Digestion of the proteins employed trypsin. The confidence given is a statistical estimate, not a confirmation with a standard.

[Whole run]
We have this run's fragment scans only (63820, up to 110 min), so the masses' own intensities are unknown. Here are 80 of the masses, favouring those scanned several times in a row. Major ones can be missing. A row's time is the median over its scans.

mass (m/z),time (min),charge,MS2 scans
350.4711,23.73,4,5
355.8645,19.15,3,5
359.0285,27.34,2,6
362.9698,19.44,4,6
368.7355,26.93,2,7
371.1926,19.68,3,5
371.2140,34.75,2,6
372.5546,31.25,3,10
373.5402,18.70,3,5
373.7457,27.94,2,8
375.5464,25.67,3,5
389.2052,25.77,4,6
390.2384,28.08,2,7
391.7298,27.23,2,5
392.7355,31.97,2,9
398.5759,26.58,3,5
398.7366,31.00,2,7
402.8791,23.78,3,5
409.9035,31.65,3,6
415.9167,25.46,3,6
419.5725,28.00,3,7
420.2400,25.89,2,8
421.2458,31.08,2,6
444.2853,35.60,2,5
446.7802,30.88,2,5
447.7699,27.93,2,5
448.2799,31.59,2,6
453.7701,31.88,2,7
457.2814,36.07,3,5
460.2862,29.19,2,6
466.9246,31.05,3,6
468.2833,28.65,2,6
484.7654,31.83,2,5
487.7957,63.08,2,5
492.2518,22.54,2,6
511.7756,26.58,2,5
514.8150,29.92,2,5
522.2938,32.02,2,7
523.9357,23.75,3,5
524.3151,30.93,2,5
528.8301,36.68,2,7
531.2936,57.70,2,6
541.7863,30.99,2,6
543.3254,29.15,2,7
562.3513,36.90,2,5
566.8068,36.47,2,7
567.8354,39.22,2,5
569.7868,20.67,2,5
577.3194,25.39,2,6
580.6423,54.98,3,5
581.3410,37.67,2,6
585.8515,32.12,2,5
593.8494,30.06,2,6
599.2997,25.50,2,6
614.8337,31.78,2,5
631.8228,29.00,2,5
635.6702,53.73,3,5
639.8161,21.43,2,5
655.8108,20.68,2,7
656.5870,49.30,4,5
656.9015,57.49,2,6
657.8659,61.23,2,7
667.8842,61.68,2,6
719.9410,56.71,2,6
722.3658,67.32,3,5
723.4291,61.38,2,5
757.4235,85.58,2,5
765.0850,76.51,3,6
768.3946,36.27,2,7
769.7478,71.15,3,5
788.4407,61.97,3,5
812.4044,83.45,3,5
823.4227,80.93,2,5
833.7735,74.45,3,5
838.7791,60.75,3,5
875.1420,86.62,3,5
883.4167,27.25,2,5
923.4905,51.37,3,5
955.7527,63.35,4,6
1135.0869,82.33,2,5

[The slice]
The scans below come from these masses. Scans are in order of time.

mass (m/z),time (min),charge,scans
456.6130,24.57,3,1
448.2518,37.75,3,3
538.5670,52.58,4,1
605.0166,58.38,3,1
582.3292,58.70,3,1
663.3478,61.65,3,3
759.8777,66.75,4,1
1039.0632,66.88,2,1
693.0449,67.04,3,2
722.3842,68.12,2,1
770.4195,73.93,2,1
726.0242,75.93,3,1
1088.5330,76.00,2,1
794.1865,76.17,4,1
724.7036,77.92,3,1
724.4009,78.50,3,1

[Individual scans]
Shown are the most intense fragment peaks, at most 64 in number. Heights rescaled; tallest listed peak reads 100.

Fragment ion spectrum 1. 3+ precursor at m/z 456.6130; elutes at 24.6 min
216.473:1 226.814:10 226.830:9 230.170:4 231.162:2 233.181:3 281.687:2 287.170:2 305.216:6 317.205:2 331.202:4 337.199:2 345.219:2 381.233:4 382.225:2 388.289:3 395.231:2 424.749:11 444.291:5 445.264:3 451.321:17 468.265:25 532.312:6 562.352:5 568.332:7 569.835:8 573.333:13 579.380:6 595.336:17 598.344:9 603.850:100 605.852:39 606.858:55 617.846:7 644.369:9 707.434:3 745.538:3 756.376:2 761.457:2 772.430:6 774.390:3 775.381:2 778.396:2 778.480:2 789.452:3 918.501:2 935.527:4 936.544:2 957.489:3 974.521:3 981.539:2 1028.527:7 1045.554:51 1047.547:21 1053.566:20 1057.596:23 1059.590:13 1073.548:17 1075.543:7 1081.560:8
Call: [TMTpro]-AREQGAK[TMTpro], 0.25 or another sequence or form, 0.75
Peak assignments: 451.321 [y1] | 579.380 [y3] | 707.434 [y4] | 331.202 [b3²⁺] | 789.452 [b4] | 395.231 [b4²⁺] | 562.352 [y3-NH3] | 644.369 [b3-NH3] | 772.430 [b4-NH3] | 761.457 [a4] | 305.216 [cleaved tag]

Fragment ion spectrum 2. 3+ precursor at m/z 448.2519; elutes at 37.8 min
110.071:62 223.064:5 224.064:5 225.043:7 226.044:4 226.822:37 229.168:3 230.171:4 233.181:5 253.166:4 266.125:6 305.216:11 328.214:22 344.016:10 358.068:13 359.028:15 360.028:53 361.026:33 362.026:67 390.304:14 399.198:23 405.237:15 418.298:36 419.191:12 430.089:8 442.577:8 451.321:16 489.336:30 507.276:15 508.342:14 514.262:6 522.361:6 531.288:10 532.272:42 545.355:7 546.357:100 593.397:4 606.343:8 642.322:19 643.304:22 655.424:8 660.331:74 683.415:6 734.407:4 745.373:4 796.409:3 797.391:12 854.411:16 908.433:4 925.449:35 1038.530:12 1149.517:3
Call: [TMTpro]-LAGHQLRDE, 0.99
Peak assignments: 419.191 [y3] | 532.272 [y4] | 660.331 [y5] | 797.391 [y6] | 399.198 [y6²⁺] | 854.411 [y7] | 925.449 [y8] | 418.298 [b1] | 489.336 [b2] | 546.357 [b3] | 683.415 [b4] | 514.262 [y4-H2O] | 642.322 [y5-H2O] | 643.304 [y5-NH3] | 390.304 [a1] | 655.424 [a4] | 442.577 [parent-NH3³⁺] | 266.125 [internal HQ] | 110.071 [Imm-H] | 305.216 [cleaved tag]

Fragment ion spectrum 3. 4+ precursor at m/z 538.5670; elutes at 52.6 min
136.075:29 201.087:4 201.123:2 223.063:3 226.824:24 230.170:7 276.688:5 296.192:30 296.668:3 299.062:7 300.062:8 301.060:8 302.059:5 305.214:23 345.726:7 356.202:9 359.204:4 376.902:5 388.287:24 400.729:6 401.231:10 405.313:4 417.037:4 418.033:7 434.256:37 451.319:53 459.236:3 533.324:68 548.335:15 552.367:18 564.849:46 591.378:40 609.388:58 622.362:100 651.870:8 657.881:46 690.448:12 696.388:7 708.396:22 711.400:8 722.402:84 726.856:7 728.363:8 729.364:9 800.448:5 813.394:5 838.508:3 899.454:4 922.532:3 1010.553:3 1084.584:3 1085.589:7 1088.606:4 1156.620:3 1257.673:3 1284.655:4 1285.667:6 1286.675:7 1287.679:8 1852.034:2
Call: [TMTpro]-EVYK[TMTpro]DAEVGTK[TMTpro], 0.99
Peak assignments: 451.319 [y1] | 552.367 [y2] | 276.688 [y2²⁺] | 609.388 [y3] | 434.256 [b1] | 533.324 [b2] | 696.388 [b3] | 564.849 [b4²⁺] | 622.362 [b5²⁺] | 657.881 [b6²⁺] | 722.402 [b7²⁺] | 800.448 [b9²⁺] | 591.378 [y3-H2O] | 296.192 [y3-H2O²⁺] | 690.448 [y4-H2O] | 345.726 [y4-H2O²⁺] | 201.087 [internal AE] | 548.335 [internal K[TMTpro]D] | 711.400 [internal YK[TMTpro]D] | 136.075 [Imm-Y] | 305.214 [cleaved tag]

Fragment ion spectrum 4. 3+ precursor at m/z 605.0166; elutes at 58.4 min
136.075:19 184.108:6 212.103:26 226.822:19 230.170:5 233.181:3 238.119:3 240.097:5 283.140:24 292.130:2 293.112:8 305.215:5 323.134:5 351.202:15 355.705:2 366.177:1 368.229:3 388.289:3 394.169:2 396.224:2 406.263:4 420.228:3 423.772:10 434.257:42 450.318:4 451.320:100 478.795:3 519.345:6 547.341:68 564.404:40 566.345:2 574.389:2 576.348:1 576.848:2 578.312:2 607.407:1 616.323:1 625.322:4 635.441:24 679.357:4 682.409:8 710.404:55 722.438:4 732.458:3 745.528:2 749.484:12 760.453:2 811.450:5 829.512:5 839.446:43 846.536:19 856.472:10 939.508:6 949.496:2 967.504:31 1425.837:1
Call: [TMTpro]-EIYEQPNAIK[TMTpro], 0.99
Peak assignments: 451.320 [y1] | 564.404 [y2] | 635.441 [y3] | 749.484 [y4] | 846.536 [y5] | 423.772 [y5²⁺] | 434.257 [b1] | 547.341 [b2] | 710.404 [b3] | 839.446 [b4] | 967.504 [b5] | 732.458 [y4-NH3] | 829.512 [y5-NH3] | 949.496 [b5-H2O] | 406.263 [a1] | 519.345 [a2] | 682.409 [a3] | 811.450 [a4] | 939.508 [a5] | 184.108 [internal PN-CO] | 212.103 [internal PN] | 283.140 [internal PNA] | 293.112 [internal YE] | 396.224 [internal PNAI] | 136.075 [Imm-Y] | 305.215 [cleaved tag]

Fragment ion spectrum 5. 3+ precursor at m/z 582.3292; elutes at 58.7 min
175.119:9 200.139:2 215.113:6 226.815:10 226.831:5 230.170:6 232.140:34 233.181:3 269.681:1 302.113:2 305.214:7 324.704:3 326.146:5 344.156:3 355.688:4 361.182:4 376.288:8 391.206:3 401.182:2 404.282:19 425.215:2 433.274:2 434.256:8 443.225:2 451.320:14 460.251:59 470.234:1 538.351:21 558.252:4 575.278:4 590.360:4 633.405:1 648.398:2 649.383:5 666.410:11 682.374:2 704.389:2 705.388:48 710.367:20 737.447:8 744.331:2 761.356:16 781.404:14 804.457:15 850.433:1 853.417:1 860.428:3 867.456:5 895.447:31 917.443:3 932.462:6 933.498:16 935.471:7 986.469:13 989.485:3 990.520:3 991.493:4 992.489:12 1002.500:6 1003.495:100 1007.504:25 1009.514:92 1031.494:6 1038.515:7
Call: [TMTpro]-EFEANIAQSK[TMTpro], 0.80 or [TMTpro]-EFEANLAQSK[TMTpro], 0.20
Peak assignments (top candidate): 451.320 [y1] | 538.351 [y2] | 269.681 [y2²⁺] | 666.410 [y3] | 737.447 [y4] | 434.256 [b1] | 710.367 [b3] | 781.404 [b4] | 895.447 [b5] | 648.398 [y3-H2O] | 649.383 [y3-NH3] | 324.704 [y3-H2O²⁺] | 990.520 [b6-H2O] | 682.374 [a3] | 867.456 [a5] | 305.214 [cleaved tag]
Probably co-isolated: [TMTpro]-VWDVEGR, 2+, precursor 582.82. Ions: 175.119 [y1] | 232.140 [y2] | 361.182 [y3] | 460.251 [y4] | 575.278 [y5] | 590.360 [b2] | 705.388 [b3] | 761.356 [y6] | 804.457 [b4] | 933.498 [b5]

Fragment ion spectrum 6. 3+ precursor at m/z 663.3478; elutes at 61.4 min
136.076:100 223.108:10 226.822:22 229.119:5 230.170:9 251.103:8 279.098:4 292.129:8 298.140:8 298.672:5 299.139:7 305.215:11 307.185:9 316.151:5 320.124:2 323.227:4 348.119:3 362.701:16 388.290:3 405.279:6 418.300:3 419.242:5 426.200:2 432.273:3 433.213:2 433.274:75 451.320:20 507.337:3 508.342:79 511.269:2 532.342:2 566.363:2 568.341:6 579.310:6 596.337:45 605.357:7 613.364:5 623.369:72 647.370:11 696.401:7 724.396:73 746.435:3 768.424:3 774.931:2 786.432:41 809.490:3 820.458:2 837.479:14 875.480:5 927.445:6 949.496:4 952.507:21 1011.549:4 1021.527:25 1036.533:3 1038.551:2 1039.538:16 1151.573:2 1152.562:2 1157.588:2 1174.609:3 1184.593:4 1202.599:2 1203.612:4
Call: [TMTpro]-QYQLDSYYDGK[TMTpro], 0.99
Peak assignments: 451.320 [y1] | 508.342 [y2] | 623.369 [y3] | 786.432 [y4] | 949.496 [y5] | 1036.533 [y6] | 433.274 [b1] | 596.337 [b2] | 724.396 [b3] | 837.479 [b4] | 952.507 [b5] | 1039.538 [b6] | 1202.599 [b7] | 605.357 [y3-H2O] | 768.424 [y4-H2O] | 579.310 [b2-NH3] | 820.458 [b4-NH3] | 1021.527 [b6-H2O] | 1184.593 [b7-H2O] | 405.279 [a1] | 568.341 [a2] | 696.401 [a3] | 809.490 [a4] | 1011.549 [a6] | 1174.609 [a7] | 223.108 [internal SY-CO] | 229.119 [internal LD] | 251.103 [internal SY] | 279.098 [internal YD] | 292.129 [internal YQ] | 298.140 [internal LDS-H2O] | 316.151 [internal LDS] | 136.076 [Imm-Y] | 305.215 [cleaved tag]

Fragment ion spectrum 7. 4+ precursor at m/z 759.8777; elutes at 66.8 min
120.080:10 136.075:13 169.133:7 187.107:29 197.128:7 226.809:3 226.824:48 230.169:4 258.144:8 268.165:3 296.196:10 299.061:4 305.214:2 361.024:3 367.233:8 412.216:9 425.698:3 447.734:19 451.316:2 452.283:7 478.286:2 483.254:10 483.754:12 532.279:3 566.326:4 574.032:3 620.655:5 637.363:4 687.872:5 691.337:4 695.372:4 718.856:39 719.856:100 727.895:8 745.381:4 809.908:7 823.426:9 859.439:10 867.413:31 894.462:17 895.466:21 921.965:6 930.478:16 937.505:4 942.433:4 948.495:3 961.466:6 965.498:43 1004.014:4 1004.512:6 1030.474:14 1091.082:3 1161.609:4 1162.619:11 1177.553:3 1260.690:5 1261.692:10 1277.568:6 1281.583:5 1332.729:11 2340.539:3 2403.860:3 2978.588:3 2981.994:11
Call: [TMTpro]-FNQ[Deamidated]GDYFAAVEDK[TMTpro]NHSENVSR, 0.95
Peak assignments: 691.337 [y6] | 942.433 [y8] | 687.872 [y9²⁺] | 745.381 [y10²⁺] | 809.908 [y11²⁺] | 859.439 [y12²⁺] | 930.478 [y14²⁺] | 620.655 [y14³⁺] | 1004.014 [y15²⁺] | 452.283 [b1] | 566.326 [b2] | 695.372 [b3] | 867.413 [b5] | 1030.474 [b6] | 1177.553 [b7] | 921.965 [y14-NH3²⁺] | 120.080 [Imm-F] | 136.075 [Imm-Y] | 305.214 [cleaved tag] | 1004.512 [y15²⁺ 13C]

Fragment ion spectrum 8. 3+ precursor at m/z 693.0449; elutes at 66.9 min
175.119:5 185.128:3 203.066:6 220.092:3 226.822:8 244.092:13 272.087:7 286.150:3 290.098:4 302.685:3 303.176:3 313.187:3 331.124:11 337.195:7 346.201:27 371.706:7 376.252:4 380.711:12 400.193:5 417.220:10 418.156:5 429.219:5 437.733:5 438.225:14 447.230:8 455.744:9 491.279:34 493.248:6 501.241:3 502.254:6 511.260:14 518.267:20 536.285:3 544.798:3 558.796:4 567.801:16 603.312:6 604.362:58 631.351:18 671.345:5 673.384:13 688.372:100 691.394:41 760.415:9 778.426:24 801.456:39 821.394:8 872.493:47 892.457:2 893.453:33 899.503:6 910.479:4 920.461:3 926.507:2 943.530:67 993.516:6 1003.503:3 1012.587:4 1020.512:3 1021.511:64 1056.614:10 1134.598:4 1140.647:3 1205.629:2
Call: [TMTpro]-ADISSDQIAAIGITNQR, 0.99
Peak assignments: 175.119 [y1] | 303.176 [y2] | 417.220 [y3] | 518.267 [y4] | 631.351 [y5] | 688.372 [y6] | 801.456 [y7] | 872.493 [y8] | 943.530 [y9] | 1056.614 [y10] | 376.252 [b1] | 491.279 [b2] | 604.362 [b3] | 691.394 [b4] | 778.426 [b5] | 893.453 [b6] | 1021.511 [b7] | 1134.598 [b8] | 1205.629 [b9] | 286.150 [y2-NH3] | 400.193 [y3-NH3] | 501.241 [y4-NH3] | 671.345 [y6-NH3] | 926.507 [y9-NH3] | 673.384 [b4-H2O] | 760.415 [b5-H2O] | 1003.503 [b7-H2O] | 993.516 [a7] | 185.128 [internal IA] | 203.066 [internal SD] | 244.092 [internal DQ] | 272.087 [internal SSD-H2O] | 290.098 [internal SSD] | 313.187 [internal QIA] | 331.124 [internal SDQ] | 418.156 [internal SSDQ]

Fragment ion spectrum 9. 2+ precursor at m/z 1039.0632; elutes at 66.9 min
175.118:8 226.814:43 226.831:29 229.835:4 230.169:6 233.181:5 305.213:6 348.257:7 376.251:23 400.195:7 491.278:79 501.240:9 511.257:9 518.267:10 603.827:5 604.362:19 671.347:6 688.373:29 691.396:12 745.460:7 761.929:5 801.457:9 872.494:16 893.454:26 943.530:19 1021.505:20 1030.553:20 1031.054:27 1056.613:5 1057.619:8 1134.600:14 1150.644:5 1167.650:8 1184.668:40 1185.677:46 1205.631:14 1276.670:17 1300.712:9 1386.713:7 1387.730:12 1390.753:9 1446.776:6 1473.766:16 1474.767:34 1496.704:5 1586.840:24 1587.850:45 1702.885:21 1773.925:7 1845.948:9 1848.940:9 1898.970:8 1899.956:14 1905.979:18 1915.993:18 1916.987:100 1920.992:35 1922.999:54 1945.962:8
Same neutral mass as scan 8, in a different charge state and at about the same time. The peaks in common include that scan's b9, y1, y4, y6, y7, y8, y9 and y10.
Call: [TMTpro]-ADISSDQIAAIGITNQR, 0.99
Peak assignments: 175.118 [y1] | 518.267 [y4] | 688.373 [y6] | 801.457 [y7] | 872.494 [y8] | 943.530 [y9] | 1056.613 [y10] | 1184.668 [y11] | 1473.766 [y14] | 1586.840 [y15] | 376.251 [b1] | 491.278 [b2] | 604.362 [b3] | 691.396 [b4] | 893.454 [b6] | 1021.505 [b7] | 1134.600 [b8] | 1205.631 [b9] | 1276.670 [b10] | 1446.776 [b12] | 400.195 [y3-NH3] | 501.240 [y4-NH3] | 671.347 [y6-NH3] | 1167.650 [y11-NH3] | 348.257 [a1] | 1030.553 [parent-NH3²⁺] | 305.213 [cleaved tag] | 1031.054 [parent-NH3²⁺ 13C] | 1185.677 [y11 13C]

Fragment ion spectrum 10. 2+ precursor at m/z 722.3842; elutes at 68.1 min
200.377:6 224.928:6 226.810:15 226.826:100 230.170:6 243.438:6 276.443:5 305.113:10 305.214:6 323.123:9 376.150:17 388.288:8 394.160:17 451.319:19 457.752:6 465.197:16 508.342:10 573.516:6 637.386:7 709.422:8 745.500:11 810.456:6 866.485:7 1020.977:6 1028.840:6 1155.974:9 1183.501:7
Call: none found

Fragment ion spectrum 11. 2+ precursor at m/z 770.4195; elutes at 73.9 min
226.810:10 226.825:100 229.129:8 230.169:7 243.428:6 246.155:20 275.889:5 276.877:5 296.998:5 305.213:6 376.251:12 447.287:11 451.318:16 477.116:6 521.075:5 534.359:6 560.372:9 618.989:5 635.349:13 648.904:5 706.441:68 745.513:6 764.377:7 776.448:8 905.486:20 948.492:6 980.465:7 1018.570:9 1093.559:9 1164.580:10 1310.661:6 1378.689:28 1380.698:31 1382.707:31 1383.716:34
Call: [TMTpro]-AALSEELFQ[Deamidated]AR, 0.98
Peak assignments: 246.155 [y2] | 635.349 [y5] | 980.465 [y8] | 1164.580 [y10] | 376.251 [b1] | 447.287 [b2] | 560.372 [b3] | 776.448 [b5] | 905.486 [b6] | 1018.570 [b7] | 229.129 [y2-NH3] | 305.213 [cleaved tag]

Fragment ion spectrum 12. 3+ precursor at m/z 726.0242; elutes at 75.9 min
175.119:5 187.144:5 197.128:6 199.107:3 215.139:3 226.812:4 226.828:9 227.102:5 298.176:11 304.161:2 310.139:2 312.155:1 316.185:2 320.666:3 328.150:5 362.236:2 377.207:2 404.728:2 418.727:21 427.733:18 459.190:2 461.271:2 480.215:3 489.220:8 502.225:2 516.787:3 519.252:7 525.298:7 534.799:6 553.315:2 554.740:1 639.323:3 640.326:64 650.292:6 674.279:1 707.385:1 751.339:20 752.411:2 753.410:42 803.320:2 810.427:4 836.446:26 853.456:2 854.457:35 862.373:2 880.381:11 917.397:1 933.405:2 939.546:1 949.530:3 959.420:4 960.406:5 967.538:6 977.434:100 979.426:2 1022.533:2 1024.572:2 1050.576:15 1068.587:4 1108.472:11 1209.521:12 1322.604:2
Call: [TMTpro]-GYDITLTMPETMSQER, 0.99
Peak assignments: 175.119 [y1] | 304.161 [y2] | 519.252 [y4] | 650.292 [y5] | 751.339 [y6] | 880.381 [y7] | 977.434 [y8] | 489.220 [y8²⁺] | 1108.472 [y9] | 554.740 [y9²⁺] | 1209.521 [y10] | 1322.604 [y11] | 362.236 [b1] | 525.298 [b2] | 640.326 [b3] | 753.410 [b4] | 854.457 [b5] | 967.538 [b6] | 1068.587 [b7] | 502.225 [y4-NH3] | 862.373 [y7-H2O] | 959.420 [y8-H2O] | 960.406 [y8-NH3] | 480.215 [y8-H2O²⁺] | 836.446 [b5-H2O] | 949.530 [b6-H2O] | 1050.576 [b7-H2O] | 939.546 [a6] | 187.144 [internal IT-CO] | 197.128 [internal IT-H2O] | 199.107 [internal PE-CO] | 215.139 [internal IT] | 227.102 [internal PE] | 298.176 [internal TLT-H2O] | 310.139 [internal PET-H2O] | 316.185 [internal TLT] | 328.150 [internal PET] | 459.190 [internal TMPE] | 674.279 [internal PETMSQ]

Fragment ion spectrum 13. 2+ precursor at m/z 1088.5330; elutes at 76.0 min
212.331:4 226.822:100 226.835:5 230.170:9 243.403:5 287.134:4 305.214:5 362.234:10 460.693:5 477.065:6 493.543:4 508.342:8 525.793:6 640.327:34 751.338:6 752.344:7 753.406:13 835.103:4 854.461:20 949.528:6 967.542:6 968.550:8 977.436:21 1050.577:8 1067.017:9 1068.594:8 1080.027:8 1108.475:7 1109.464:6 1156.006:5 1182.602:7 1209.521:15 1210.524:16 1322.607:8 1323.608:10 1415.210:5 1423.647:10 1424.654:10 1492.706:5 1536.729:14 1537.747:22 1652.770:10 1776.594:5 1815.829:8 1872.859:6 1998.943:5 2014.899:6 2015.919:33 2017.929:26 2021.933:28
Same neutral mass as scan 12, in a different charge state and at about the same time. Shared peaks include that scan's b5, b6, b7, y6, y8, y9, y10 and y11.
Call: [TMTpro]-GYDITLTMPETMSQER, 0.99
Peak assignments: 751.338 [y6] | 977.436 [y8] | 1108.475 [y9] | 1209.521 [y10] | 1322.607 [y11] | 1423.647 [y12] | 1536.729 [y13] | 362.234 [b1] | 640.327 [b3] | 753.406 [b4] | 854.461 [b5] | 967.542 [b6] | 1068.594 [b7] | 287.134 [y2-NH3] | 949.528 [b6-H2O] | 1050.577 [b7-H2O] | 1080.027 [parent-NH3²⁺] | 305.214 [cleaved tag] | 1210.524 [y10 13C] | 1323.608 [y11 13C] | 1424.654 [y12 13C]

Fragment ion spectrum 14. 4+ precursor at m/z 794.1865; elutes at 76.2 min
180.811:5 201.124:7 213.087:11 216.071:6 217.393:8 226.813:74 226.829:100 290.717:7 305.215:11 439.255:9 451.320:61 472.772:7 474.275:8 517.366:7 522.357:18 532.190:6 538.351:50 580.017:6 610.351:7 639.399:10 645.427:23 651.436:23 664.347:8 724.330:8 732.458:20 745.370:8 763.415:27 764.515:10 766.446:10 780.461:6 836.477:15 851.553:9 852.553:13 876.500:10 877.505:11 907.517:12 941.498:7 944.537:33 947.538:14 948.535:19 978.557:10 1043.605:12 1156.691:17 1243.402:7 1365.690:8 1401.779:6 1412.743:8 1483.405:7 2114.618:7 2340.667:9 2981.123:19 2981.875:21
Call: [TMTpro]-IVQSPDVIPADSEAGRAALAAGGEAAK[TMTpro] picked at isotope +1, 0.90
Peak assignments: 451.320 [y1] | 522.357 [y2] | 836.477 [y6] | 907.517 [y7] | 978.557 [y8] | 517.366 [b2] | 645.427 [b3] | 732.458 [b4] | 944.537 [b6] | 1043.605 [b7] | 1156.691 [b8] | 305.215 [cleaved tag]

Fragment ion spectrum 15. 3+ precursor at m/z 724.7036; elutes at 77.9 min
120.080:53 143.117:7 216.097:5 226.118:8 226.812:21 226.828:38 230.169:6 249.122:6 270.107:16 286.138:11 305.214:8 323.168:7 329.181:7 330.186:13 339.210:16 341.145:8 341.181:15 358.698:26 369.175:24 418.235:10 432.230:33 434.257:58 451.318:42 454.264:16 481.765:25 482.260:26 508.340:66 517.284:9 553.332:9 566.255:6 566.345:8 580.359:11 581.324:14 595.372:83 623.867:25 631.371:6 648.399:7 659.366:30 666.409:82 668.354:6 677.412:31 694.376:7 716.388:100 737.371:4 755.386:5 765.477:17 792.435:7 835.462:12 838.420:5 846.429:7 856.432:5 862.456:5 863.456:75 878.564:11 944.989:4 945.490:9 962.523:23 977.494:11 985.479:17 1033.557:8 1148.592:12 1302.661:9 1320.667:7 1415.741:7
Call: [TMTpro]-FESSTEFTFDPEK[TMTpro], 0.98
Peak assignments: 451.318 [y1] | 580.359 [y2] | 677.412 [y3] | 339.210 [y3²⁺] | 792.435 [y4] | 581.324 [b2] | 668.354 [b3] | 755.386 [b4] | 856.432 [b5] | 985.479 [b6] | 737.371 [b4-H2O] | 838.420 [b5-H2O] | 553.332 [a2] | 120.080 [Imm-F] | 305.214 [cleaved tag]

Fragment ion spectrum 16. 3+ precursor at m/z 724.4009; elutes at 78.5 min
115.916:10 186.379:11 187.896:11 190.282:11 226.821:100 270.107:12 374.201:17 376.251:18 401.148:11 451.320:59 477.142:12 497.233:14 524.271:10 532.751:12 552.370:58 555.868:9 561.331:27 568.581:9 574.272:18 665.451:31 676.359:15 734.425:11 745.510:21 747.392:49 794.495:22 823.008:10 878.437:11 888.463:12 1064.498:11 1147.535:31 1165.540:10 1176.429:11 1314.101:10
Call: [TMTpro]-AGQN[Deamidated]AMDATVLEITK[TMTpro], 0.98
Peak assignments: 451.320 [y1] | 552.370 [y2] | 665.451 [y3] | 794.495 [y4] | 376.251 [b1] | 561.331 [b3] | 676.359 [b4] | 747.392 [b5] | 878.437 [b6] | 1064.498 [b8] | 1165.540 [b9] | 1147.535 [b9-H2O]

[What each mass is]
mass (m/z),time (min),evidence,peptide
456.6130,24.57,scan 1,[TMTpro]-AREQGAK[TMTpro] (only a guess)
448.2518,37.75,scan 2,[TMTpro]-LAGHQLRDE
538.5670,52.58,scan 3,[TMTpro]-EVYK[TMTpro]DAEVGTK[TMTpro]
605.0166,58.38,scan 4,[TMTpro]-EIYEQPNAIK[TMTpro]
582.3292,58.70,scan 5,[TMTpro]-EFEANIAQSK[TMTpro] (I or L uncertain)
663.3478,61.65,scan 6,[TMTpro]-QYQLDSYYDGK[TMTpro]
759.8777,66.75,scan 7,[TMTpro]-FNQ[Deamidated]GDYFAAVEDK[TMTpro]NHSENVSR
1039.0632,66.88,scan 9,[TMTpro]-ADISSDQIAAIGITNQR
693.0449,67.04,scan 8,[TMTpro]-ADISSDQIAAIGITNQR
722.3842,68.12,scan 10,unassigned
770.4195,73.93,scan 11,[TMTpro]-AALSEELFQ[Deamidated]AR
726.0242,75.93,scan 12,[TMTpro]-GYDITLTMPETMSQER
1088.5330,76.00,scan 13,[TMTpro]-GYDITLTMPETMSQER
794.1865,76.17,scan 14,[TMTpro]-IVQSPDVIPADSEAGRAALAAGGEAAK[TMTpro] picked at isotope +1
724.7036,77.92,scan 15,[TMTpro]-FESSTEFTFDPEK[TMTpro]
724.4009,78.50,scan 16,[TMTpro]-AGQN[Deamidated]AMDATVLEITK[TMTpro]